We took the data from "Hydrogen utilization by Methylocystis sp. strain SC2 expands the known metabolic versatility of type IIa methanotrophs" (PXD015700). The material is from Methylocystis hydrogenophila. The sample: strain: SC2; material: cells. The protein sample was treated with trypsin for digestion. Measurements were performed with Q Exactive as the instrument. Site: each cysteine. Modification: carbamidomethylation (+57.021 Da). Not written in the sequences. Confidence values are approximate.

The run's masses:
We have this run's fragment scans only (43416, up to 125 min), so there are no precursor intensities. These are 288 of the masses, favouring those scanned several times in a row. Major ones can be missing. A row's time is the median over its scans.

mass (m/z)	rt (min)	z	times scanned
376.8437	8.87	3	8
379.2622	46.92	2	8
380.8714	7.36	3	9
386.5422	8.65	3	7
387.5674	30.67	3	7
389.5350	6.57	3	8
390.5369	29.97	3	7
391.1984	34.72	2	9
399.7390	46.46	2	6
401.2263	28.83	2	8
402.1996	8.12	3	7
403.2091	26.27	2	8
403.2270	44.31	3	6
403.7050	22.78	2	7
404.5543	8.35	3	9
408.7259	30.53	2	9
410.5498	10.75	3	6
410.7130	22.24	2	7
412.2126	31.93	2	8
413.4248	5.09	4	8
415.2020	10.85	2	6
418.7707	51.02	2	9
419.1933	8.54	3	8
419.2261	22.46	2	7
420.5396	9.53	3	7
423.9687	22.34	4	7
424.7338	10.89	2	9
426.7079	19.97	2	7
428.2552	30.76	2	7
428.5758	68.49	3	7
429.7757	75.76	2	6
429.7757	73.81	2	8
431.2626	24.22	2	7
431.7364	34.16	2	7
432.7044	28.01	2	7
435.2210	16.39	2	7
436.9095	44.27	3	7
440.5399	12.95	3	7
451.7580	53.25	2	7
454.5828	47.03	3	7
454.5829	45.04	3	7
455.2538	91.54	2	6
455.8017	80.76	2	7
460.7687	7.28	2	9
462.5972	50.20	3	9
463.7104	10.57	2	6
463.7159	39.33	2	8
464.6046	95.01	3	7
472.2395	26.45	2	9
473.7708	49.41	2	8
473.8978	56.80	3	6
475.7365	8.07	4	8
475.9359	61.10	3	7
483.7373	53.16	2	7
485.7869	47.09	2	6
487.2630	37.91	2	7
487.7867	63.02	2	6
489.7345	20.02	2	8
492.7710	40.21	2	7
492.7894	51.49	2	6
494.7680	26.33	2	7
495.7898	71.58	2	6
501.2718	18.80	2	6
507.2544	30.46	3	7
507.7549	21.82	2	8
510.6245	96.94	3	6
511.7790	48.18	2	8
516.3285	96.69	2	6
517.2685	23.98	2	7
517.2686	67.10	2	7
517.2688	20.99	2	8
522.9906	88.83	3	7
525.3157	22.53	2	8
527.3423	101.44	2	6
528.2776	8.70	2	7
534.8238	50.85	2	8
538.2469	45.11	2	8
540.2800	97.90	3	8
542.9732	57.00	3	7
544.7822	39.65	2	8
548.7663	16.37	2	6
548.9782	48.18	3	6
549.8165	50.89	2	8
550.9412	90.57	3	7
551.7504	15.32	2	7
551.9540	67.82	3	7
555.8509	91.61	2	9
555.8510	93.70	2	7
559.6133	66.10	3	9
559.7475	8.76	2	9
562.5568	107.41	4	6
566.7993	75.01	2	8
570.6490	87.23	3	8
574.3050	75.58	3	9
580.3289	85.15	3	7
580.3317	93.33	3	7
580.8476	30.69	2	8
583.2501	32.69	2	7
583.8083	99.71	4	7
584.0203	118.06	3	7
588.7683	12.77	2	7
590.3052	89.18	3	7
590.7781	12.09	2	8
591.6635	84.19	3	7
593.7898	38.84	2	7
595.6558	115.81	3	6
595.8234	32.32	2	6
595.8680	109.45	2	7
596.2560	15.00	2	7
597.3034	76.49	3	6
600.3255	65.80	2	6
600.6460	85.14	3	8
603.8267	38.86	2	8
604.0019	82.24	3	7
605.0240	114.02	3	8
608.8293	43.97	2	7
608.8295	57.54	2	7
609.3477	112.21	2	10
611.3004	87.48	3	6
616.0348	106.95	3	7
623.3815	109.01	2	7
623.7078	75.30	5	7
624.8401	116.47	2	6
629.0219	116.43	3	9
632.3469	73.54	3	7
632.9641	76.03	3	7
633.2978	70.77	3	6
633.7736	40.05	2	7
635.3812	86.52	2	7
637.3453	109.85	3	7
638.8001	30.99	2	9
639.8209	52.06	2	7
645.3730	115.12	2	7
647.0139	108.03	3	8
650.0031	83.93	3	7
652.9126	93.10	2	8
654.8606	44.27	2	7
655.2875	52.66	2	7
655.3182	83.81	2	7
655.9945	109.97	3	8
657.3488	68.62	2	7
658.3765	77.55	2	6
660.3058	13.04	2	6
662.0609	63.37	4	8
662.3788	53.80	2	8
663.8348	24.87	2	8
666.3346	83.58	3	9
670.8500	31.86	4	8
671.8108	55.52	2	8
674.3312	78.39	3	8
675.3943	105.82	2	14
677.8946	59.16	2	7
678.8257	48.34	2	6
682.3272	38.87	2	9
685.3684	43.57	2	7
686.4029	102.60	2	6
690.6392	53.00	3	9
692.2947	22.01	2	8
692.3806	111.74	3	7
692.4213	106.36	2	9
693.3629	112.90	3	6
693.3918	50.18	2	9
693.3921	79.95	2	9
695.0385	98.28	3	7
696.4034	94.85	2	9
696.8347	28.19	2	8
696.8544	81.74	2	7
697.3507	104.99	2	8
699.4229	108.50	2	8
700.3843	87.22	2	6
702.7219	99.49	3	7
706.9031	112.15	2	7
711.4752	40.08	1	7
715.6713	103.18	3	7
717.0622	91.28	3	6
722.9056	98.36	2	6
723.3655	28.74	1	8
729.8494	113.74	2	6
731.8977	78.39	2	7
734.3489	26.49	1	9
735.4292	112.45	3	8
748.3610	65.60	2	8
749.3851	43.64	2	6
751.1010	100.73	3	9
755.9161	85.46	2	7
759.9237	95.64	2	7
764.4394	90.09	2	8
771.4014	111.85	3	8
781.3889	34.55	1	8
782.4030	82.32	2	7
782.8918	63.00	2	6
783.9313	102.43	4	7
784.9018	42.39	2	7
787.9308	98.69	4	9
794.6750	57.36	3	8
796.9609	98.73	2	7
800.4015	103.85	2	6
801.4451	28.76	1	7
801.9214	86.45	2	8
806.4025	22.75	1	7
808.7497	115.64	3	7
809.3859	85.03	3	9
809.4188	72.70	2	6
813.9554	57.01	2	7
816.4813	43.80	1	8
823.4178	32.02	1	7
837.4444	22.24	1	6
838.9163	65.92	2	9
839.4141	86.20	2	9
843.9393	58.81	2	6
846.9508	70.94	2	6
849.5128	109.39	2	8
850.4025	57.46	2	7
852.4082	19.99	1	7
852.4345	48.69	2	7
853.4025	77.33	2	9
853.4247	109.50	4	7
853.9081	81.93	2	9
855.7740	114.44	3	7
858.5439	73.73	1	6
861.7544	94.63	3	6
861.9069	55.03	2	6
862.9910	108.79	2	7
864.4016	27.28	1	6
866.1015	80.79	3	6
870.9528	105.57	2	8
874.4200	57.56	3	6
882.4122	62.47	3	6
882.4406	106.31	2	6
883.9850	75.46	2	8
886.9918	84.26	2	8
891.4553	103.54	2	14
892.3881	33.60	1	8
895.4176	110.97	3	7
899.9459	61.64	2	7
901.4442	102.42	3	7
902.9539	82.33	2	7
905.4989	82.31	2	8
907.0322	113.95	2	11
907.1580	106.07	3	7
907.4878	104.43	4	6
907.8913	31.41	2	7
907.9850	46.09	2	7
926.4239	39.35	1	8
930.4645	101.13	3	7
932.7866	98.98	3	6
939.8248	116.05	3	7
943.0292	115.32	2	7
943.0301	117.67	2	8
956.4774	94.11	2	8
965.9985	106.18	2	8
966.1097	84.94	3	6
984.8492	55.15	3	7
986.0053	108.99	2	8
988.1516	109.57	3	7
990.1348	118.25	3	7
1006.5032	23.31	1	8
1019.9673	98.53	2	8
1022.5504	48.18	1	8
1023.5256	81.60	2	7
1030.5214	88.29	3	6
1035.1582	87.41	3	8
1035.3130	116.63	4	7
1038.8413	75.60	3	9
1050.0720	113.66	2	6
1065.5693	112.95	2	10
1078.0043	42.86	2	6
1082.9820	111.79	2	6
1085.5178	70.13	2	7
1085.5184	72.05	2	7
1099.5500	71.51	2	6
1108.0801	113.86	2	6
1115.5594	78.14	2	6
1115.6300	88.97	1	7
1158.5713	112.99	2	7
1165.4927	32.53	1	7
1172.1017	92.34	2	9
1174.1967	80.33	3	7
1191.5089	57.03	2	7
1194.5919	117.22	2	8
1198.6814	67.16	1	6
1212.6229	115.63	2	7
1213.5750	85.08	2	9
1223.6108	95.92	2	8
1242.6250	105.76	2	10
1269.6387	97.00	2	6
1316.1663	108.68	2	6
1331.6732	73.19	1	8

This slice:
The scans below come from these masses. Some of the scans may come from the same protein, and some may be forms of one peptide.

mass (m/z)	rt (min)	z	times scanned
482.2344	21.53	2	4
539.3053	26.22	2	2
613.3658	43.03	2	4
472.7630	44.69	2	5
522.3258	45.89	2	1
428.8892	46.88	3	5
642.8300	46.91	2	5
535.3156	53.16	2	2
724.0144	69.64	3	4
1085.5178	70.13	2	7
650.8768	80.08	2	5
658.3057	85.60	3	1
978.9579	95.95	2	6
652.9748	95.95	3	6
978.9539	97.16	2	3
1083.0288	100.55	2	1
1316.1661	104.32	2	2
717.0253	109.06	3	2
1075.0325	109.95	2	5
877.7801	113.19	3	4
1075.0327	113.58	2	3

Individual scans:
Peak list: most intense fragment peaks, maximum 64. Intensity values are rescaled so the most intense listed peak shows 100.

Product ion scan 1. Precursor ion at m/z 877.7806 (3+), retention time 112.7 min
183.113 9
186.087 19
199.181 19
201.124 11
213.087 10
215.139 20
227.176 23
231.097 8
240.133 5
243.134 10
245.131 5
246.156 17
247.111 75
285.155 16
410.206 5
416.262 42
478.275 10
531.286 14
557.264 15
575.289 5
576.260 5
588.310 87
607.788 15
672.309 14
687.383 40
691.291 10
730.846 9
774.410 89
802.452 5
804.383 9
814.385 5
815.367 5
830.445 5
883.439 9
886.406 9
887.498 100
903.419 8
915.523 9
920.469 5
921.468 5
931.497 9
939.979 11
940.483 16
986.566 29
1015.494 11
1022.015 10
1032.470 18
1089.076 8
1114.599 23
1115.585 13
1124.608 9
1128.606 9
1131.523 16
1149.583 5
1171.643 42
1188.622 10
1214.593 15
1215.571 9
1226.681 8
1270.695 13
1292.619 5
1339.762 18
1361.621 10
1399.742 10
Suggested sequence: EIANFGAEAEVTEVGQVLSVGDGIAR
Estimated confidence: firm
Source protein: ATP synthase subunit alpha (atpA, A0A3G8M7C4, Methylocystis rosea)
Interpreted peaks: internal VT-H2O (183.113) | internal AN (186.087) | internal VT (201.124) | internal TE-H2O (213.087) | a2 (215.139) | internal TE (231.097) | b2 (243.134) | y2 (246.156) | internal VGQ (285.155) | b4-H2O (410.206) | y4 (416.262) | y5 (531.286) | b5-H2O (557.264) | b5 (575.289) | y6 (588.310) | y7 (687.383) | y8 (774.410) | b8-H2O (814.385) | b8-NH3 (815.367) | b9-NH3 (886.406) | y9 (887.498) | b9 (903.419) | y10 (986.566) | b10 (1032.470) | y11 (1114.599) | b11 (1131.523) | y12 (1171.643) | b12-NH3 (1215.571) | y13 (1270.695) | b13 (1361.621) | y14 (1399.742)

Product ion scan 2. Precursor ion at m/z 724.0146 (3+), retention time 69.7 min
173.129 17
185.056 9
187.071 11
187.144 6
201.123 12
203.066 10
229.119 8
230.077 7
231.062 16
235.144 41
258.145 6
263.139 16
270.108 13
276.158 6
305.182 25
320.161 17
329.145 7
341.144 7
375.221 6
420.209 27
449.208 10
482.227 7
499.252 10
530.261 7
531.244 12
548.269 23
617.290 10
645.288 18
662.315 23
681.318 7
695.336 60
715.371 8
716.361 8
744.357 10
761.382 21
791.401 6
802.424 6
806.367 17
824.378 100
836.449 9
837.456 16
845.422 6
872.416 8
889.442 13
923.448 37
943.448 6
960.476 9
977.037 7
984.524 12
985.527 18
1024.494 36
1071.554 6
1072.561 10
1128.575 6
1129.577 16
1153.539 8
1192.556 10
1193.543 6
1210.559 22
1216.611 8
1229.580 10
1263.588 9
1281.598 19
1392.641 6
Suggested sequence: VYGLDNVQAGETVEFQDGTK
Estimated confidence: firm
Source protein: ATP synthase subunit alpha (atpA, A0A3G8M7C4, Methylocystis rosea)
Interpreted peaks: internal TV-CO (173.129) | internal GE (187.071) | internal TV (201.123) | internal LD (229.119) | internal DN (230.077) | a2 (235.144) | b2 (263.139) | y3 (305.182) | b3 (320.161) | internal DNV (329.145) | y4 (420.209) | b5-H2O (530.261) | y5-NH3 (531.244) | b5 (548.269) | b6-NH3 (645.288) | b6 (662.315) | y6 (695.336) | b7-NH3 (744.357) | b7 (761.382) | y7-H2O (806.367) | y7 (824.378) | b8-NH3 (872.416) | b8 (889.442) | y8 (923.448) | b9-NH3 (943.448) | b9 (960.476) | y9 (1024.494) | y10 (1153.539) | y11-H2O (1192.556) | y11 (1210.559) | b12-H2O (1229.580) | y12-H2O (1263.588) | y12 (1281.598)

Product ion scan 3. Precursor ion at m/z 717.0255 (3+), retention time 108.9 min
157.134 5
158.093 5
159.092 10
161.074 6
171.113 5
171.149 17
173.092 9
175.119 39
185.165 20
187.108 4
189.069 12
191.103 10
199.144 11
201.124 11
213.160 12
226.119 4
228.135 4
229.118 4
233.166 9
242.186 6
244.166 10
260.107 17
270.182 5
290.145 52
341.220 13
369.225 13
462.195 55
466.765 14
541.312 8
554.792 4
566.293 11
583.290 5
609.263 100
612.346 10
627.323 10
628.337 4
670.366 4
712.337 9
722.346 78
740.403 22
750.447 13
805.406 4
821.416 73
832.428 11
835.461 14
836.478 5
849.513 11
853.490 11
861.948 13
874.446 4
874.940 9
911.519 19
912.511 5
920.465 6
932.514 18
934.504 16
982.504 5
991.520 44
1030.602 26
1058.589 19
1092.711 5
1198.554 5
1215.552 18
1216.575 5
Suggested sequence: GMALNLETDNVGIVIFGDDR
Estimated confidence: firm
Source protein: ATP synthase subunit alpha (atpA, A0A3G8M7C4, Methylocystis rosea)
Interpreted peaks: y1-NH3 (158.093) | a2 (161.074) | internal GI (171.113) | y1 (175.119) | internal IV-CO (185.165) | b2 (189.069) | internal IV (213.160) | internal LN (228.135) | b3 (260.107) | internal VGI (270.182) | y2 (290.145) | internal LNL (341.220) | y4 (462.195) | b6-NH3 (583.290) | y5 (609.263) | b7-NH3 (712.337) | y6 (722.346) | y7 (821.416) | y8 (934.504) | y9 (991.520)

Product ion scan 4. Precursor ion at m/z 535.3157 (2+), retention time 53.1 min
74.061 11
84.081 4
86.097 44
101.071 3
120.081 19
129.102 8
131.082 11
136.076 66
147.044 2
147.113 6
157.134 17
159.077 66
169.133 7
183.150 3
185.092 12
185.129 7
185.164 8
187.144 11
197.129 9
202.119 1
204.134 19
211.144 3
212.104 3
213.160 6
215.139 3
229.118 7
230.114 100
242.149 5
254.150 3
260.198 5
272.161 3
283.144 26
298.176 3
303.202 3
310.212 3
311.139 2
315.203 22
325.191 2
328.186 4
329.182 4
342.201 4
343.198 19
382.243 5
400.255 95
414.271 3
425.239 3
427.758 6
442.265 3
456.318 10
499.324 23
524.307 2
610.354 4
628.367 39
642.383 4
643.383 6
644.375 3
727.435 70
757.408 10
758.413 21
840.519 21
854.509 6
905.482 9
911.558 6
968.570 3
Suggested sequence: TGAIVEVPVGK
Estimated confidence: firm
Source protein: ATP synthase subunit alpha (atpA, A0A3G8M7C4, Methylocystis rosea)
Interpreted peaks: a1 (74.061) | imm. K-NH3 (84.081) | imm. L/I (86.097) | y1-H2O (129.102) | a2 (131.082) | y1 (147.113) | internal AI-CO (157.134) | b2 (159.077) | internal VP-CO (169.133) | internal AI (185.129) | internal IV-CO (185.164) | internal VP (197.129) | a3 (202.119) | y2 (204.134) | b3-H2O (212.104) | internal IV (213.160) | internal VE (229.118) | b3 (230.114) | internal GAI (242.149) | internal PVG (254.150) | y3 (303.202) | a4 (315.203) | internal VEV (328.186) | internal IVE (342.201) | b4 (343.198) | y4-H2O (382.243) | y4 (400.255) | a5 (414.271) | internal VEVP (425.239) | b5 (442.265) | y5 (499.324) | y6-H2O (610.354) | y6 (628.367) | y7 (727.435) | y8 (840.519) | y9 (911.558) | y10 (968.570)

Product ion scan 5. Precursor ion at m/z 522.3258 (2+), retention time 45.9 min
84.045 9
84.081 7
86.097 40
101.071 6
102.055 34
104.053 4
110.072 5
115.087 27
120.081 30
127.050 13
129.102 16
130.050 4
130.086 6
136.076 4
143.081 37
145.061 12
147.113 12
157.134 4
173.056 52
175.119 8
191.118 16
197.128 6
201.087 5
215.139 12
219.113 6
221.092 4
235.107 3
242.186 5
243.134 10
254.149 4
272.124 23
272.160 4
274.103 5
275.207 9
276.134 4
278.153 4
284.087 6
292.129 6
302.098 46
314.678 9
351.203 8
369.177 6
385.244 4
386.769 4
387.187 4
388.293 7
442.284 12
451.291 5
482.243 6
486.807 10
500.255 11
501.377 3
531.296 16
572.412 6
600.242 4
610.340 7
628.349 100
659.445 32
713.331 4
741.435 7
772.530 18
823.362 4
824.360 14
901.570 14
Suggested sequence: AAEISAILKK
Estimated confidence: firm
Source protein: ATP synthase subunit alpha (atpA, A0A3G8M7C4, Methylocystis rosea)
Interpreted peaks: imm. E-H2O (84.045) | imm. K-NH3 (84.081) | imm. L/I (86.097) | imm. E (102.055) | a2 (115.087) | y1-H2O (129.102) | y1-NH3 (130.086) | b2 (143.081) | y1 (147.113) | internal ISA-H2O (254.149) | b3 (272.124) | internal ISA (272.160) | y2 (275.207) | internal ISAI (385.244) | y7 2+ (386.769) | y3 (388.293) | y8-H2O 2+ (442.284) | y8 2+ (451.291) | y9 2+ (486.807) | y4 (501.377) | y5 (572.412) | y6 (659.445) | y7 (772.530) | y8 (901.570)
Probable second peptide in the scan: GDELPPGVMK (2+, m/z 521.76): b2 (173.056) | y2 (278.153) | b3 (302.098) | y5 (531.296) | y6 (628.349) | y7 (741.435)

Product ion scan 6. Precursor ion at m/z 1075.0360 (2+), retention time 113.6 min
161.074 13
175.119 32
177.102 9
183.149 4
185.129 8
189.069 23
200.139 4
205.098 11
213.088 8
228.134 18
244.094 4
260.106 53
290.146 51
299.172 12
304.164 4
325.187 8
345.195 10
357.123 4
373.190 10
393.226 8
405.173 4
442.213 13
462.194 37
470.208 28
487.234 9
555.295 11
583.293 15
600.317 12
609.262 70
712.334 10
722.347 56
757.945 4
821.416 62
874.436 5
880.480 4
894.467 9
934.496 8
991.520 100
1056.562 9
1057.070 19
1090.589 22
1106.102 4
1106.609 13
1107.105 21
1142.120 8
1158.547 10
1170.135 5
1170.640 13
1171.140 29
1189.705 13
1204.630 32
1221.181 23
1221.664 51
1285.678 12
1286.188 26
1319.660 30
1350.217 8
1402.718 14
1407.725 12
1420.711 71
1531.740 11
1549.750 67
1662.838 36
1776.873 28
The same neutral mass as scan 3, in a different charge state, but 5 min later. Shared peaks include that scan's y1, y2, y4, y5, y6, y7, y8 and y9.
Suggested sequence: GMALNLETDNVGIVIFGDDR
Estimated confidence: firm
Source protein: ATP synthase subunit alpha (atpA, A0A3G8M7C4, Methylocystis rosea)
Interpreted peaks: a2 (161.074) | y1 (175.119) | internal FG-CO (177.102) | internal AL (185.129) | b2 (189.069) | internal LN-CO (200.139) | internal FG (205.098) | internal LN (228.134) | b3 (260.106) | y2 (290.146) | internal ALN (299.172) | a4 (345.195) | b4 (373.190) | y3 (405.173) | y4 (462.194) | b5-NH3 (470.208) | b5 (487.234) | b6-NH3 (583.293) | b6 (600.317) | y5 (609.262) | b7-NH3 (712.334) | y6 (722.347) | y7 (821.416) | y8 (934.496) | y9 (991.520) | y10 (1090.589) | b11 (1158.547) | y11 (1204.630) | y12 (1319.660) | y13 (1420.711) | y14-H2O (1531.740) | y14 (1549.750) | y15 (1662.838) | y16 (1776.873)

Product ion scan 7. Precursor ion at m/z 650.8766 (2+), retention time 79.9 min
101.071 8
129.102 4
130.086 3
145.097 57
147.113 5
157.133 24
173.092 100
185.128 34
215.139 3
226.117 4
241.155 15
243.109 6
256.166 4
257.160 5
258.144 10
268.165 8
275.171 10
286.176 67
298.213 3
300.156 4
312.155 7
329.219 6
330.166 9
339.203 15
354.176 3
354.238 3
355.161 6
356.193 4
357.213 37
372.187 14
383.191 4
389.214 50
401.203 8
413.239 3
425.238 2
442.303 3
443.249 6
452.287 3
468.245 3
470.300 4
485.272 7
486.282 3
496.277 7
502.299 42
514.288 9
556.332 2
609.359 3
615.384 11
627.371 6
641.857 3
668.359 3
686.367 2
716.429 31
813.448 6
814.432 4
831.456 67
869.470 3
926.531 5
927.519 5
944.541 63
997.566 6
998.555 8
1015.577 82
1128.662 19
Suggested sequence: TAIALDTILNQK
Estimated confidence: firm
Source protein: ATP synthase subunit alpha (atpA, A0A3G8M7C4, Methylocystis rosea)
Interpreted peaks: imm. Q (101.071) | y1-H2O (129.102) | y1-NH3 (130.086) | a2 (145.097) | y1 (147.113) | internal AI-CO (157.133) | b2 (173.092) | internal AI (185.128) | internal TI (215.139) | internal NQ (243.109) | internal AIA (256.166) | y2-H2O (257.160) | y2-NH3 (258.144) | b3-H2O (268.165) | y2 (275.171) | b3 (286.176) | internal IAL (298.213) | internal ALD (300.156) | internal LDT-H2O (312.155) | a4 (329.219) | internal LDT (330.166) | b4-H2O (339.203) | internal LNQ (356.193) | b4 (357.213) | y3-NH3 (372.187) | y3 (389.214) | internal ALDT (401.203) | internal IALD (413.239) | a5 (442.303) | internal LDTI (443.249) | b5-H2O (452.287) | b5 (470.300) | y4-NH3 (485.272) | y4 (502.299) | y5 (615.384) | b7-H2O (668.359) | b7 (686.367) | y6 (716.429) | y7-H2O (813.448) | y7-NH3 (814.432) | y7 (831.456) | y8-H2O (926.531) | y8-NH3 (927.519) | y8 (944.541) | y9-H2O (997.566) | y9-NH3 (998.555) | y9 (1015.577) | y10 (1128.662)

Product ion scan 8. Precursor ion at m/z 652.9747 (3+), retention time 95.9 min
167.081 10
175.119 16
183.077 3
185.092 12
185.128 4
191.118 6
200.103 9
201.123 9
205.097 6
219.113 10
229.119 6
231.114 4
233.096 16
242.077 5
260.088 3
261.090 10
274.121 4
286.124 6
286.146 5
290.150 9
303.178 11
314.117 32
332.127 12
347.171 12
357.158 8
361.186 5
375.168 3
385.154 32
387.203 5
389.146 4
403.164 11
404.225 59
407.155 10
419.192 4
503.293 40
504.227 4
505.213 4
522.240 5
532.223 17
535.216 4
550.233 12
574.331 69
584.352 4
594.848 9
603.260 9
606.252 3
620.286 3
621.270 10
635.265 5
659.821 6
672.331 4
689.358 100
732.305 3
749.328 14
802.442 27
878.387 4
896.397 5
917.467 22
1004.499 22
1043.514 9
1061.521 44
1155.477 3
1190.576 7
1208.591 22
Suggested sequence: EMAAFAQFGSDLDAVTQR
Estimated confidence: firm
Source protein: ATP synthase subunit alpha (atpA, A0A3G8M7C4, Methylocystis rosea)
Interpreted peaks: y1 (175.119) | internal AF-CO (191.118) | internal AQ (200.103) | internal VT (201.123) | internal FG (205.097) | internal AF (219.113) | internal DL (229.119) | a2 (233.096) | internal GSD-H2O (242.077) | internal GSD (260.088) | b2 (261.090) | internal MAA (274.121) | internal AAF (290.150) | y2 (303.178) | b3-H2O (314.117) | b3 (332.127) | internal FAQ (347.171) | internal AAFA (361.186) | a4 (375.168) | b4-H2O (385.154) | b4 (403.164) | y3 (404.225) | internal FGSD (407.155) | y4 (503.293) | a5 (522.240) | b5-H2O (532.223) | b5 (550.233) | y5 (574.331) | b6-H2O (603.260) | b6 (621.270) | y12-H2O 2+ (659.821) | y6-NH3 (672.331) | y6 (689.358) | b7-NH3 (732.305) | b7 (749.328) | y7 (802.442) | b8-H2O (878.387) | b8 (896.397) | y8 (917.467) | y9 (1004.499) | y10-H2O (1043.514) | y10 (1061.521) | b11 (1155.477) | y11-H2O (1190.576) | y11 (1208.591)

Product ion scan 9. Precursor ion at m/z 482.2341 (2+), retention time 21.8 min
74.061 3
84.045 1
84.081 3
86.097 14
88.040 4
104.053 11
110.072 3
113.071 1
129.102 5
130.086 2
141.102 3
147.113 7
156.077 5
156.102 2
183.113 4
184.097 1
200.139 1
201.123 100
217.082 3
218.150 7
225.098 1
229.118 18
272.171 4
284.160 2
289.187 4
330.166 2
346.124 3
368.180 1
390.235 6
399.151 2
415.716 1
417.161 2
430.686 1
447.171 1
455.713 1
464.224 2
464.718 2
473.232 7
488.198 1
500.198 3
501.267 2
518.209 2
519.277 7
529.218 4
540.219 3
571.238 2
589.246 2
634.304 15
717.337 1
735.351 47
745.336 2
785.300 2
Suggested sequence: DLTDETAAK
Estimated confidence: firm
Source protein: ATP synthase subunit alpha (atpA, A0A3G8M7C4, Methylocystis rosea)
Interpreted peaks: imm. T (74.061) | imm. E-H2O (84.045) | imm. K-NH3 (84.081) | imm. L/I (86.097) | a1 (88.040) | y1-H2O (129.102) | y1-NH3 (130.086) | y1 (147.113) | y2-H2O (200.139) | a2 (201.123) | internal TD (217.082) | y2 (218.150) | b2 (229.118) | y3 (289.187) | b3 (330.166) | internal TDE (346.124) | y7 2+ (368.180) | y4 (390.235) | y8-H2O 2+ (415.716) | internal DETA (417.161) | internal TDET (447.171) | parent-H2O 2+ (473.232) | y5-H2O (501.267) | y5 (519.277) | y6 (634.304) | y7-H2O (717.337) | y7 (735.351)

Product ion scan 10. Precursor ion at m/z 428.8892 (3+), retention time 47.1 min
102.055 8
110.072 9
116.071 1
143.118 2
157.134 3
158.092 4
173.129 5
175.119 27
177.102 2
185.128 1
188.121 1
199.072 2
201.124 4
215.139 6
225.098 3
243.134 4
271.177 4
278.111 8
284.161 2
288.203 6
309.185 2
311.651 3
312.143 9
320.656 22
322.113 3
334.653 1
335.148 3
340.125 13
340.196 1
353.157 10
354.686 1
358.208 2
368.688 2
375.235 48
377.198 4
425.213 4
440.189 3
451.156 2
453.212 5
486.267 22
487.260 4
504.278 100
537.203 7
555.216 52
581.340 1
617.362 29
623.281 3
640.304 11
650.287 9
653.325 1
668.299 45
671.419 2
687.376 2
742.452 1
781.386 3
Suggested sequence: SQHSDILESIR
Estimated confidence: firm
Source protein: ATP synthase subunit alpha (atpA, A0A3G8M7C4, Methylocystis rosea)
Interpreted peaks: imm. E (102.055) | imm. H (110.072) | y1-NH3 (158.092) | internal SI-CO (173.129) | y1 (175.119) | y3 2+ (188.121) | b2-NH3 (199.072) | internal SI (201.124) | internal LE-CO (215.139) | internal HS (225.098) | internal LE (243.134) | y2-NH3 (271.177) | b5 2+ (278.111) | y2 (288.203) | y5 2+ (309.185) | internal HSD-H2O (322.113) | b6 2+ (334.653) | b3-H2O (335.148) | internal HSD (340.125) | b3 (353.157) | y3-NH3 (358.208) | y3 (375.235) | b4 (440.189) | internal HSDI (453.212) | y4-H2O (486.267) | y4 (504.278) | b5-H2O (537.203) | b5 (555.216) | y5 (617.362) | a6 (640.304) | b6-H2O (650.287) | b6 (668.299) | b7 (781.386)

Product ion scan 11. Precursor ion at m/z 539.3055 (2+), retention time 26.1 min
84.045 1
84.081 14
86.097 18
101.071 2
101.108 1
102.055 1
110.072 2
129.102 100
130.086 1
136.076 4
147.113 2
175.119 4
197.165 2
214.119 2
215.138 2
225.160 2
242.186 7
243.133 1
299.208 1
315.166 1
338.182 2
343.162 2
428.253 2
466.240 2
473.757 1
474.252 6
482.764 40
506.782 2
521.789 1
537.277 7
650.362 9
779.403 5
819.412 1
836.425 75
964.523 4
Suggested sequence: IKGELAQYR
Estimated confidence: firm
Source protein: ATP synthase subunit alpha (atpA, A0A3G8M7C4, Methylocystis rosea)
Interpreted peaks: imm. E-H2O (84.045) | imm. K-NH3 (84.081) | imm. L/I (86.097) | imm. Q (101.071) | imm. K (101.108) | imm. E (102.055) | imm. Y (136.076) | y1 (175.119) | internal EL-CO (215.138) | b2-NH3 (225.160) | b2 (242.186) | internal EL (243.133) | b3 (299.208) | internal KGE (315.166) | y2 (338.182) | b4 (428.253) | y3 (466.240) | y8-H2O 2+ (473.757) | y8-NH3 2+ (474.252) | y8 2+ (482.764) | y4 (537.277) | y5 (650.362) | y6 (779.403) | y7 (836.425) | y8 (964.523)

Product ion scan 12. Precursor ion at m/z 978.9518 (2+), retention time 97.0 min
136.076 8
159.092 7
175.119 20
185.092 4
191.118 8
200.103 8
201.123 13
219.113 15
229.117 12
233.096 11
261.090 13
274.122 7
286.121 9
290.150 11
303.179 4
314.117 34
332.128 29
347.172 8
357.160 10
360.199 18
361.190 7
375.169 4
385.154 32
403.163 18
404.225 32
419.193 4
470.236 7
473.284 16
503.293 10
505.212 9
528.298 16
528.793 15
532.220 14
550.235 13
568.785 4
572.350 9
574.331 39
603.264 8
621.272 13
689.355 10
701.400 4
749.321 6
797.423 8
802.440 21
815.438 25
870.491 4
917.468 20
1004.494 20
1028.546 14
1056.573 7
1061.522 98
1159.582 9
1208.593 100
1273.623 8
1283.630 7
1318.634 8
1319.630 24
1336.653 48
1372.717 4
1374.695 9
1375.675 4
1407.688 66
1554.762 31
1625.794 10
Same neutral mass as scan 8, in a different charge state. Shared peaks include scan 8's y4, y5, y6, y7, y8, y9, y10 and y11.
Suggested sequence: EMAAFAQFGSDLDAVTQR
Estimated confidence: good
Source protein: ATP synthase subunit alpha (atpA, A0A3G8M7C4, Methylocystis rosea)
Interpreted peaks: y1 (175.119) | internal AF-CO (191.118) | internal AQ (200.103) | internal VT (201.123) | internal AF (219.113) | internal DL (229.117) | a2 (233.096) | b2 (261.090) | internal MAA (274.122) | internal AAF (290.150) | y2 (303.179) | b3-H2O (314.117) | b3 (332.128) | internal FAQ (347.172) | a4 (375.169) | b4-H2O (385.154) | b4 (403.163) | y3 (404.225) | y4 (503.293) | b5-H2O (532.220) | b5 (550.235) | y5 (574.331) | b6-H2O (603.264) | b6 (621.272) | y6 (689.355) | b7 (749.321) | y7 (802.440) | y8 (917.468) | y9 (1004.494) | y10 (1061.522) | y11 (1208.593) | y12-H2O (1318.634) | y12-NH3 (1319.630) | y12 (1336.653) | y13 (1407.688) | y14 (1554.762) | y15 (1625.794)

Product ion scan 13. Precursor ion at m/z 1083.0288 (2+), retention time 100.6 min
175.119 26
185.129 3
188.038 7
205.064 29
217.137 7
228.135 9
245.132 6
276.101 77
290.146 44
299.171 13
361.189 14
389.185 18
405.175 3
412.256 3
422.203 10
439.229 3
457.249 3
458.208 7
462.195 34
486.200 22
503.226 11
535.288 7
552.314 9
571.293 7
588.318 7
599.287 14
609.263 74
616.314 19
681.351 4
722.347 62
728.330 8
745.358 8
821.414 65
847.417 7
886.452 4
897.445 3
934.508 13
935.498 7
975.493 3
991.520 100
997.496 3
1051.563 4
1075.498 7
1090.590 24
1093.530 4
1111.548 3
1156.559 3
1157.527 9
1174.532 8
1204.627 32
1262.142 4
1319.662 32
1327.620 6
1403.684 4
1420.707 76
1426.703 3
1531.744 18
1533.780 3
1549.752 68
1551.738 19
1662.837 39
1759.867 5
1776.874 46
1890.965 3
Compared with scan 6, the neutral mass is about 15.99 Da heavier. Shared peaks include scan 6's y9, y10, y11, y12, y13, y14, y15 and y16. Moved by the same mass: that scan's b4 to 389.185, b5 to 503.226, b6 to 616.314, b11 to 1174.532.
Suggested sequence: GM(+15.99)ALNLETDNVGIVIFGDDR
Estimated confidence: firm
Source protein: ATP synthase subunit alpha (atpA, A0A3G8M7C4, Methylocystis rosea)
Interpreted peaks: y1 (175.119) | internal AL (185.129) | b2 (205.064) | internal LN (228.135) | b3 (276.101) | y2 (290.146) | internal ALN (299.171) | a4 (361.189) | b4 (389.185) | y3 (405.175) | internal ALNL (412.256) | b5-CH4SO (439.229) | y4 (462.195) | b5-NH3 (486.200) | b5 (503.226) | b6-CH4SO (552.314) | a6 (588.318) | b6-NH3 (599.287) | y5 (609.263) | b6 (616.314) | y6 (722.347) | b7-NH3 (728.330) | b7 (745.358) | y7 (821.414) | y8 (934.508) | y9 (991.520) | y10 (1090.590) | b11 (1174.532) | y11 (1204.627) | y12 (1319.662) | b13-NH3 (1327.620) | y13-NH3 (1403.684) | y13 (1420.707) | b14-NH3 (1426.703) | y14-H2O (1531.744) | y14 (1549.752) | y15 (1662.837) | y16-NH3 (1759.867) | y16 (1776.874)

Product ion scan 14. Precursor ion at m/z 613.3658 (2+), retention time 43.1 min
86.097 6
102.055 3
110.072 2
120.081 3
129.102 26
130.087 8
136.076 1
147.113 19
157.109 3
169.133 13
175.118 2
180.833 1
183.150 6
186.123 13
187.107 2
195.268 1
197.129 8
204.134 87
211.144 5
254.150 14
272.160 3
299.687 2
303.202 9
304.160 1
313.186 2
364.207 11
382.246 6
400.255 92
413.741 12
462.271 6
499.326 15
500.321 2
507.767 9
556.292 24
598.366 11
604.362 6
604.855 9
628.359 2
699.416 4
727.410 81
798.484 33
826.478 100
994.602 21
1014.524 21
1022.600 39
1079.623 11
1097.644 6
Against scan 4, this peptide measures about 156.10 Da heavier. Shared peaks include that scan's y1, y2, y3, y4 and y5. Shifted by that mass: scan 4's b5 to 598.366 (b6 here).
Suggested sequence: RTGAIVEVPVGK
Estimated confidence: firm
Source protein: ATP synthase subunit alpha (atpA, A0A3G8M7C4, Methylocystis rosea)
Interpreted peaks: imm. L/I (86.097) | imm. E (102.055) | y1-H2O (129.102) | y1-NH3 (130.087) | y1 (147.113) | internal VP-CO (169.133) | y2-H2O (186.123) | y2-NH3 (187.107) | internal VP (197.129) | y2 (204.134) | internal PVG (254.150) | b6 2+ (299.687) | y3 (303.202) | b7 2+ (364.207) | y4-H2O (382.246) | y4 (400.255) | b8 2+ (413.741) | b9 2+ (462.271) | y5 (499.326) | b6 (598.366) | parent-H2O 2+ (604.362) | parent-NH3 2+ (604.855) | a7 (699.416) | b7 (727.410) | a8 (798.484) | b8 (826.478) | a10 (994.602) | b10 (1022.600) | b11 (1079.623)

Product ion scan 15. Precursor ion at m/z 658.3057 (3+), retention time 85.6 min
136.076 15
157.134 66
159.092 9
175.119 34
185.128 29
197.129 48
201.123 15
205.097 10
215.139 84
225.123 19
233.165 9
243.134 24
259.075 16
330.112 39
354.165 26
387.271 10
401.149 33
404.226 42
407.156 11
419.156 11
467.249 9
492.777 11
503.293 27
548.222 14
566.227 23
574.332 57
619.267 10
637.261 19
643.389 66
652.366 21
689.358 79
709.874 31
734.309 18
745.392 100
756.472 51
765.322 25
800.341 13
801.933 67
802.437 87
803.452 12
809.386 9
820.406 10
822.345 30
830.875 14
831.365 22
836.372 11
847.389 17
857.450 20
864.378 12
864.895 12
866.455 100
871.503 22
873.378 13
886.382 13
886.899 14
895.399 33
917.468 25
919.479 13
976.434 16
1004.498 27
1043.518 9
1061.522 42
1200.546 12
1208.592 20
Relative to scan 8, the neutral mass is about 15.99 Da heavier. Shared peaks include that scan's y4, y5, y6, y7, y8, y9, y10 and y11. Moved by the same mass: scan 8's b4 to 419.156, b5 to 566.227, b6 to 637.261, b7 to 765.322.
Suggested sequence: EM(+15.99)AAFAQFGSDLDAVTQR
Estimated confidence: firm
Source protein: ATP synthase subunit alpha (atpA, A0A3G8M7C4, Methylocystis rosea)
Interpreted peaks: y1 (175.119) | b2-H2O (259.075) | b3-H2O (330.112) | b4-H2O (401.149) | y3 (404.226) | internal FGSD (407.156) | b4 (419.156) | y4 (503.293) | b5-H2O (548.222) | b5 (566.227) | y5 (574.332) | b6 (637.261) | y6 (689.358) | b7 (765.322) | y7 (802.437) | y8 (917.468) | y9 (1004.498) | y10-H2O (1043.518) | y10 (1061.522) | y11 (1208.592)

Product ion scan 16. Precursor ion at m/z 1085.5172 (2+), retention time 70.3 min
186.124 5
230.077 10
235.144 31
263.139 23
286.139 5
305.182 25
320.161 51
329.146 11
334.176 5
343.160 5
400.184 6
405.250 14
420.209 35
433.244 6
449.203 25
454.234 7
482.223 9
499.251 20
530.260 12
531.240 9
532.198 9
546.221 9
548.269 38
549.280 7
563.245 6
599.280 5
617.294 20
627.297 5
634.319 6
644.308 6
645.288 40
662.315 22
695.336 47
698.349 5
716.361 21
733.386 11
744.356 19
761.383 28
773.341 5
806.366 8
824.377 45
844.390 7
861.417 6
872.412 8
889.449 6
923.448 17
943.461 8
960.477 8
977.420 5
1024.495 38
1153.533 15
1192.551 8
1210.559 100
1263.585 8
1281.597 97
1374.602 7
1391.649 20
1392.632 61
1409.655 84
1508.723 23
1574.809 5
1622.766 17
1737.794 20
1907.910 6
The same neutral mass as scan 2, at another charge. Recurring here: that scan's y4, y6, y7, y8, y9, y10, y11 and y12.
Suggested sequence: VYGLDNVQAGETVEFQDGTK
Estimated confidence: firm
Source protein: ATP synthase subunit alpha (atpA, A0A3G8M7C4, Methylocystis rosea)
Interpreted peaks: internal DN (230.077) | a2 (235.144) | b2 (263.139) | internal GLD (286.139) | y3 (305.182) | b3 (320.161) | internal DNV (329.146) | internal YGL (334.176) | internal LDN (343.160) | internal GLDN (400.184) | a4 (405.250) | y4 (420.209) | b4 (433.244) | internal YGLD (449.203) | b5-H2O (530.260) | y5-NH3 (531.240) | b5 (548.269) | a6 (634.319) | b6-H2O (644.308) | b6-NH3 (645.288) | b6 (662.315) | y6 (695.336) | a7 (733.386) | b7-NH3 (744.356) | b7 (761.383) | y7-H2O (806.366) | y7 (824.377) | b8-NH3 (872.412) | b8 (889.449) | y8 (923.448) | b9-NH3 (943.461) | b9 (960.477) | y9 (1024.495) | y10 (1153.533) | y11-H2O (1192.551) | y11 (1210.559) | y12-H2O (1263.585) | y12 (1281.597) | y13-H2O (1391.649) | y13-NH3 (1392.632) | y13 (1409.655) | y14 (1508.723) | b15 (1622.766) | y16 (1737.794) | y18 (1907.910)

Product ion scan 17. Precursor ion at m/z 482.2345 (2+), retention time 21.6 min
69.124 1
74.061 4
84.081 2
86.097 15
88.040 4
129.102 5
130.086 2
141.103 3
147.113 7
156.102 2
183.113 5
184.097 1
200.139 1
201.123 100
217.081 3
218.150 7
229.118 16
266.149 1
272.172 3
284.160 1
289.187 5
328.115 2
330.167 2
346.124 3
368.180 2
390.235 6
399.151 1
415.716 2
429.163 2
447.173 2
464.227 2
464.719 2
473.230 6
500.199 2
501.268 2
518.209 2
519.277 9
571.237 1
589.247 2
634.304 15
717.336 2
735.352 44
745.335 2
The same precursor as scan 9 and at about the same time. Shared peaks include scan 9's y1, y2, y3, y4, y5, y6, y7 and y7 2+.
Suggested sequence: DLTDETAAK
Estimated confidence: firm
Source protein: ATP synthase subunit alpha (atpA, A0A3G8M7C4, Methylocystis rosea)
Interpreted peaks: imm. T (74.061) | imm. K-NH3 (84.081) | imm. L/I (86.097) | a1 (88.040) | y1-H2O (129.102) | y1-NH3 (130.086) | y1 (147.113) | y2-H2O (200.139) | a2 (201.123) | internal TD (217.081) | y2 (218.150) | b2 (229.118) | y3 (289.187) | internal TDE-H2O (328.115) | b3 (330.167) | internal TDE (346.124) | y7 2+ (368.180) | y4 (390.235) | y8-H2O 2+ (415.716) | internal TDET (447.173) | parent-H2O 2+ (473.230) | y5-H2O (501.268) | y5 (519.277) | y6 (634.304) | y7-H2O (717.336) | y7 (735.352)

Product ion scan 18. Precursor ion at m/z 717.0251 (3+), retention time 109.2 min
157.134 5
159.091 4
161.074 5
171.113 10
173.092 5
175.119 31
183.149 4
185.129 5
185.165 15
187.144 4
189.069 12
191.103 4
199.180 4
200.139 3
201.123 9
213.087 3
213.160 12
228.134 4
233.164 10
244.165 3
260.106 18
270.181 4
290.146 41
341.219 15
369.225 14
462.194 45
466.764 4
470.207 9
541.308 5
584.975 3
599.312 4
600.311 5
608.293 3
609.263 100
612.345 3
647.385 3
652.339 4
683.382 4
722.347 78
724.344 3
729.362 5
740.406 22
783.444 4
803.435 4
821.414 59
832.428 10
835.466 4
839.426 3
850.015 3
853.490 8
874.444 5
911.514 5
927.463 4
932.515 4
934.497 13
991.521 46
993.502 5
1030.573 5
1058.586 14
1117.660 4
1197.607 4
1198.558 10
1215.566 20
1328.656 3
Same precursor as scan 3 and at about the same time. The peaks in common include that scan's y1, y2, y4, y5, y6, y7, y8 and y9.
Suggested sequence: GMALNLETDNVGIVIFGDDR
Estimated confidence: firm
Source protein: ATP synthase subunit alpha (atpA, A0A3G8M7C4, Methylocystis rosea)
Interpreted peaks: internal AL-CO (157.134) | a2 (161.074) | internal GI (171.113) | y1 (175.119) | internal AL (185.129) | internal IV-CO (185.165) | b2 (189.069) | internal LN-CO (200.139) | internal IV (213.160) | internal LN (228.134) | b3 (260.106) | internal VGI (270.181) | y2 (290.146) | internal LNL (341.219) | y4 (462.194) | b5-NH3 (470.207) | y5 (609.263) | y6 (722.347) | b7 (729.362) | y7 (821.414) | y8 (934.497) | y9 (991.521) | b12 (1215.566) | b13 (1328.656)

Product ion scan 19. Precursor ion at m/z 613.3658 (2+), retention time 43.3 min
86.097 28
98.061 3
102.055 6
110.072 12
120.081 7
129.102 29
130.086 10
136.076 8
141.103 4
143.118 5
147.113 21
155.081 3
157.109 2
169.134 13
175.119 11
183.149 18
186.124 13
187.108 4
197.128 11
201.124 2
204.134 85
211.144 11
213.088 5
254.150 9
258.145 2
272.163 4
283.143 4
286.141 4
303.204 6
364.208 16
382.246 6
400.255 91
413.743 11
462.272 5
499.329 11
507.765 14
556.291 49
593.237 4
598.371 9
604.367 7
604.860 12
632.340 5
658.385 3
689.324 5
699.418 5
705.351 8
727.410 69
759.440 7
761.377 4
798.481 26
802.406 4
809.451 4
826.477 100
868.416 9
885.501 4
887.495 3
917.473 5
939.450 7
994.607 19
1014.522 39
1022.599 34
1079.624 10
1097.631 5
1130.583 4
The same precursor as scan 14 and at about the same time. Recurring here: that scan's b8 2+, b9 2+, b10, b11, y1, y2, y3 and y4.
Suggested sequence: RTGAIVEVPVGK
Estimated confidence: firm
Source protein: ATP synthase subunit alpha (atpA, A0A3G8M7C4, Methylocystis rosea)
Interpreted peaks: imm. L/I (86.097) | imm. E (102.055) | y1-H2O (129.102) | y1-NH3 (130.086) | y1 (147.113) | internal VP-CO (169.134) | y2-H2O (186.124) | y2-NH3 (187.108) | internal VP (197.128) | y2 (204.134) | internal PVG (254.150) | y3 (303.204) | b7 2+ (364.208) | y4-H2O (382.246) | y4 (400.255) | b8 2+ (413.743) | b9 2+ (462.272) | b6 (598.371) | parent-H2O 2+ (604.367) | parent-NH3 2+ (604.860) | a7 (699.418) | b7 (727.410) | a8 (798.481) | b8-NH3 (809.451) | b8 (826.477) | a10 (994.607) | b10 (1022.599) | b11 (1079.624)

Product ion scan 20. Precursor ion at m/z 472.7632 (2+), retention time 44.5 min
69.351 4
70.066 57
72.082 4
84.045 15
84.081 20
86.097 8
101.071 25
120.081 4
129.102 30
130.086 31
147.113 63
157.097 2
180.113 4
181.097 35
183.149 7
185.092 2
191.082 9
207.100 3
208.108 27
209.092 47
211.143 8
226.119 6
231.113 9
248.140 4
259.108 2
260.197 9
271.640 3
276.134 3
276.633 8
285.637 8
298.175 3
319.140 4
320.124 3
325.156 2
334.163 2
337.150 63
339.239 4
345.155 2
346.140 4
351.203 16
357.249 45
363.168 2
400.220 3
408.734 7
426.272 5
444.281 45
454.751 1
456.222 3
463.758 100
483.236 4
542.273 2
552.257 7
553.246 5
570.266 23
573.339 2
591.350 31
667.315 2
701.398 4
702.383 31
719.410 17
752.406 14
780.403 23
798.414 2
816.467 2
Suggested sequence: QPQFSPLK
Estimated confidence: firm
Source protein: ATP synthase subunit alpha (atpA, A0A3G8M7C4, Methylocystis rosea)
Interpreted peaks: imm. P (70.066) | imm. Q-NH3 (84.045) | imm. K-NH3 (84.081) | imm. L/I (86.097) | a1 (101.071) | imm. F (120.081) | y1-H2O (129.102) | y1-NH3 (130.086) | y1 (147.113) | internal SP-CO (157.097) | internal PL-CO (183.149) | internal SP (185.092) | b2-H2O (208.108) | b2-NH3 (209.092) | internal PL (211.143) | b2 (226.119) | internal QF-CO (248.140) | y2 (260.197) | internal QF (276.134) | internal SPL (298.175) | b3-NH3 (337.150) | y3-H2O (339.239) | internal QFS-H2O (345.155) | y6-H2O 2+ (351.203) | y3 (357.249) | internal QFS (363.168) | y7-NH3 2+ (400.220) | y7 2+ (408.734) | y4-H2O (426.272) | y4 (444.281) | parent-H2O 2+ (463.758) | b4-H2O (483.236) | b5-H2O (570.266) | y5-H2O (573.339) | y5 (591.350) | b6-H2O (667.315) | y6-H2O (701.398) | y6-NH3 (702.383) | y6 (719.410) | b7-H2O (780.403) | b7 (798.414) | y7 (816.467)

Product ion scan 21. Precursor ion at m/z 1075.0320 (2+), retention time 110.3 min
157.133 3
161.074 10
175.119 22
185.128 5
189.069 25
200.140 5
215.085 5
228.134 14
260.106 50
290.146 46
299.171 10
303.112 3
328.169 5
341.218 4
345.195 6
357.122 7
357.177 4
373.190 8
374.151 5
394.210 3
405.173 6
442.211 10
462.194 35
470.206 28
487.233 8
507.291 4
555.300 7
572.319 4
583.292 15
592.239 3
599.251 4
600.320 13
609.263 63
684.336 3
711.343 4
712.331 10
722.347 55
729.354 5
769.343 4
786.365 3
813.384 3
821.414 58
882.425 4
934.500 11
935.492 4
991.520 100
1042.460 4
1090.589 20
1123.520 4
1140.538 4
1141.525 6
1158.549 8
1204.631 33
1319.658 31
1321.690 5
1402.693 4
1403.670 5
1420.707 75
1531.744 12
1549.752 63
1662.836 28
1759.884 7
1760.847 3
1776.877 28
The same neutral mass as scan 18, at another charge. The peaks in common include that scan's y1, y2, y4, y5, y6, y7, y8 and y9.
Suggested sequence: GMALNLETDNVGIVIFGDDR
Estimated confidence: firm
Source protein: ATP synthase subunit alpha (atpA, A0A3G8M7C4, Methylocystis rosea)
Interpreted peaks: internal AL-CO (157.133) | a2 (161.074) | y1 (175.119) | internal AL (185.128) | b2 (189.069) | internal LN-CO (200.140) | internal LN (228.134) | b3 (260.106) | y2 (290.146) | internal ALN (299.171) | internal LNL (341.218) | a4 (345.195) | internal NLE (357.177) | b4 (373.190) | y3 (405.173) | y4 (462.194) | b5-NH3 (470.206) | b5 (487.233) | a6 (572.319) | b6-NH3 (583.292) | y5-NH3 (592.239) | b6 (600.320) | y5 (609.263) | b7-H2O (711.343) | b7-NH3 (712.331) | y6 (722.347) | b7 (729.354) | b8-NH3 (813.384) | y7 (821.414) | y8 (934.500) | y9 (991.520) | b10-NH3 (1042.460) | y10 (1090.589) | b11-H2O (1140.538) | b11-NH3 (1141.525) | b11 (1158.549) | y11 (1204.631) | y12 (1319.658) | y13-H2O (1402.693) | y13-NH3 (1403.670) | y13 (1420.707) | y14-H2O (1531.744) | y14 (1549.752) | y15 (1662.836) | y16 (1776.877)

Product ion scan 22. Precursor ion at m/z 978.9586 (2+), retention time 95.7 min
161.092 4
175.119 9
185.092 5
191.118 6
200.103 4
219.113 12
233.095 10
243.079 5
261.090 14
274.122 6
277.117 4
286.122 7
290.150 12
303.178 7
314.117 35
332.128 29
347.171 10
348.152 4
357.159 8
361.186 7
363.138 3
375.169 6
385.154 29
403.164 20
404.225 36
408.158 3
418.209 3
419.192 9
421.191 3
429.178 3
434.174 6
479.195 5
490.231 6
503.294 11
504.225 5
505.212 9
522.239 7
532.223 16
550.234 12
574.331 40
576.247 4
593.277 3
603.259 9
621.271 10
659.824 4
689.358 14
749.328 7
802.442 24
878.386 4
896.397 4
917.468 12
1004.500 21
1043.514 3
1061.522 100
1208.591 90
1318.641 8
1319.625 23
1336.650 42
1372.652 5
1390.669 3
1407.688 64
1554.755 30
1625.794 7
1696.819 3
Same neutral mass as scan 8, in a different charge state and at about the same time. The peaks in common include scan 8's y4, y5, y6, y7, y8, y9, y10 and y11.
Suggested sequence: EMAAFAQFGSDLDAVTQR
Estimated confidence: firm
Source protein: ATP synthase subunit alpha (atpA, A0A3G8M7C4, Methylocystis rosea)
Interpreted peaks: y1 (175.119) | internal AF-CO (191.118) | internal AQ (200.103) | internal AF (219.113) | a2 (233.095) | b2-H2O (243.079) | b2 (261.090) | internal MAA (274.122) | internal AAF (290.150) | y2 (303.178) | b3-H2O (314.117) | b3 (332.128) | internal FAQ (347.171) | internal AAFA (361.186) | a4 (375.169) | b4-H2O (385.154) | b4 (403.164) | y3 (404.225) | internal AFAQ (418.209) | internal MAAF (421.191) | y4 (503.294) | a5 (522.239) | b5-H2O (532.223) | b5 (550.234) | y5 (574.331) | a6 (593.277) | b6-H2O (603.259) | b6 (621.271) | y12-H2O 2+ (659.824) | y6 (689.358) | b7 (749.328) | y7 (802.442) | b8-H2O (878.386) | b8 (896.397) | y8 (917.468) | y9 (1004.500) | y10-H2O (1043.514) | y10 (1061.522) | y11 (1208.591) | y12-H2O (1318.641) | y12-NH3 (1319.625) | y12 (1336.650) | y13-NH3 (1390.669) | y13 (1407.688) | y14 (1554.755) | y15 (1625.794) | y16 (1696.819)

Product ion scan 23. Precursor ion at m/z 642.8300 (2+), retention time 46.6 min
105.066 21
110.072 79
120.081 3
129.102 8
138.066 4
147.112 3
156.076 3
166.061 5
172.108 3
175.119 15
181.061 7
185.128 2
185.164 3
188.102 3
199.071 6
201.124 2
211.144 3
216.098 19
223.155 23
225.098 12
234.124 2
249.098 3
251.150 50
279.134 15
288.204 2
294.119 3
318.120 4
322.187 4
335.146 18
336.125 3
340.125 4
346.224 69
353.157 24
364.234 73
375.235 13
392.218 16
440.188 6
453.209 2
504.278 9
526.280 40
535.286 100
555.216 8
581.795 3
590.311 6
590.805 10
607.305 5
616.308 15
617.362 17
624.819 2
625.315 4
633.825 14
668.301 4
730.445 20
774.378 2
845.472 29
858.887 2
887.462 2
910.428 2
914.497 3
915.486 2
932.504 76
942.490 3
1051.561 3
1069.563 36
The same neutral mass as scan 10, at another charge. Recurring here: that scan's b4, b5, b6, y1, y2, y3, y4 and y5.
Suggested sequence: SQHSDILESIR
Estimated confidence: firm
Source protein: ATP synthase subunit alpha (atpA, A0A3G8M7C4, Methylocystis rosea)
Interpreted peaks: imm. H (110.072) | y1 (175.119) | a2 (188.102) | b2-NH3 (199.071) | internal SI (201.124) | b2 (216.098) | internal HS (225.098) | y2 (288.204) | b3-H2O (335.146) | internal HSD (340.125) | b3 (353.157) | y3 (375.235) | b4 (440.188) | internal HSDI (453.209) | y4 (504.278) | y9-H2O 2+ (526.280) | y9 2+ (535.286) | b5 (555.216) | y10-H2O 2+ (590.311) | y10-NH3 2+ (590.805) | y5 (617.362) | parent-H2O 2+ (633.825) | b6 (668.301) | y6 (730.445) | y7 (845.472) | b8 (910.428) | y8-H2O (914.497) | y8-NH3 (915.486) | y8 (932.504) | y9-H2O (1051.561) | y9 (1069.563)

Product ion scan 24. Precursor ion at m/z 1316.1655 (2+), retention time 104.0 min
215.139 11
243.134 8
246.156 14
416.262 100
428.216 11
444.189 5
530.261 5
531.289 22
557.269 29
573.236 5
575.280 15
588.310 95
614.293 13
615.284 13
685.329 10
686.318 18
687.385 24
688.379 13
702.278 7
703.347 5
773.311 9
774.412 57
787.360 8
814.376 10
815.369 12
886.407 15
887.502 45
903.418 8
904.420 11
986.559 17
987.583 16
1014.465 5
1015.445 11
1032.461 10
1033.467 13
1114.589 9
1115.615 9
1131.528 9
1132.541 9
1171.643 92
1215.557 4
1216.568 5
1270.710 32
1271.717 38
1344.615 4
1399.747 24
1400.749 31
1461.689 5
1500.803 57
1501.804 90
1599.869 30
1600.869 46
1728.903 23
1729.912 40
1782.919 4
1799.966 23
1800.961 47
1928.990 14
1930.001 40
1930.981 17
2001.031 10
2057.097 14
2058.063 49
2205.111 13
The same neutral mass as scan 1, in a different charge state, but 9 min earlier. Shared peaks include scan 1's y6, y7, y8, y9, y10, y12, y13 and y14.
Suggested sequence: EIANFGAEAEVTEVGQVLSVGDGIAR
Estimated confidence: firm
Source protein: ATP synthase subunit alpha (atpA, A0A3G8M7C4, Methylocystis rosea)
Interpreted peaks: a2 (215.139) | b2 (243.134) | y2 (246.156) | y4 (416.262) | b4 (428.216) | y5 (531.289) | b5-H2O (557.269) | b5 (575.280) | y6 (588.310) | b6-H2O (614.293) | b6-NH3 (615.284) | b7-H2O (685.329) | b7-NH3 (686.318) | y7 (687.385) | b7 (703.347) | y8 (774.412) | b8-H2O (814.376) | y9 (887.502) | b9 (903.418) | y10 (986.559) | b10-H2O (1014.465) | b10-NH3 (1015.445) | b10 (1032.461) | b11 (1131.528) | b11 M+1 (1132.541) | y12 (1171.643) | b12-NH3 (1215.557) | b12-NH3 M+1 (1216.568) | y13 (1270.710) | y13 M+1 (1271.717) | y14 (1399.747) | y14 M+1 (1400.749) | y15 (1500.803) | y15 M+1 (1501.804) | y16 (1599.869) | y16 M+1 (1600.869) | y17 (1728.903) | y17 M+1 (1729.912) | y18-NH3 (1782.919) | y18 (1799.966) | y18 M+1 (1800.961) | y19 (1928.990)

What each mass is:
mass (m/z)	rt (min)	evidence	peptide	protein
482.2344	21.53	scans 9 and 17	DLTDETAAK	atpA
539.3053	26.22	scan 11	IKGELAQYR	atpA
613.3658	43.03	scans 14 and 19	RTGAIVEVPVGK	atpA
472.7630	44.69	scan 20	QPQFSPLK	atpA
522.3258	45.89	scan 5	AAEISAILKK	atpA
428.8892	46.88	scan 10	SQHSDILESIR	atpA
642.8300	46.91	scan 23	SQHSDILESIR	atpA
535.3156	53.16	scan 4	TGAIVEVPVGK	atpA
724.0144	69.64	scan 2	VYGLDNVQAGETVEFQDGTK	atpA
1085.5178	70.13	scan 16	VYGLDNVQAGETVEFQDGTK	atpA
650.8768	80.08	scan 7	TAIALDTILNQK	atpA
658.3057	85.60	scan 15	EM(+15.99)AAFAQFGSDLDAVTQR	atpA
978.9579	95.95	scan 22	EMAAFAQFGSDLDAVTQR	atpA
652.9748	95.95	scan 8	EMAAFAQFGSDLDAVTQR	atpA
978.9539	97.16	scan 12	EMAAFAQFGSDLDAVTQR	atpA
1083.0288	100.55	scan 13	GM(+15.99)ALNLETDNVGIVIFGDDR	atpA
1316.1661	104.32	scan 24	EIANFGAEAEVTEVGQVLSVGDGIAR	atpA
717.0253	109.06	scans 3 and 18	GMALNLETDNVGIVIFGDDR	atpA
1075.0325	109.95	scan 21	GMALNLETDNVGIVIFGDDR	atpA
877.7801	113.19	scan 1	EIANFGAEAEVTEVGQVLSVGDGIAR	atpA
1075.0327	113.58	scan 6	GMALNLETDNVGIVIFGDDR	atpA

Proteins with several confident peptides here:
- Scans 1, 2, 3, 4, 5, 6, 7, 8, 9, 10, 11, 12, 13, 14, 15, 16, 17, 18, 19, 20, 21, 22, 23 and 24: 12 peptides of ATP synthase subunit alpha (atpA, A0A3G8M7C4, Methylocystis rosea). These scans cover residues 5-80, 90-101, 176-187, 390-416, 430-437, 474-484 and 488-496 of its 509 residues.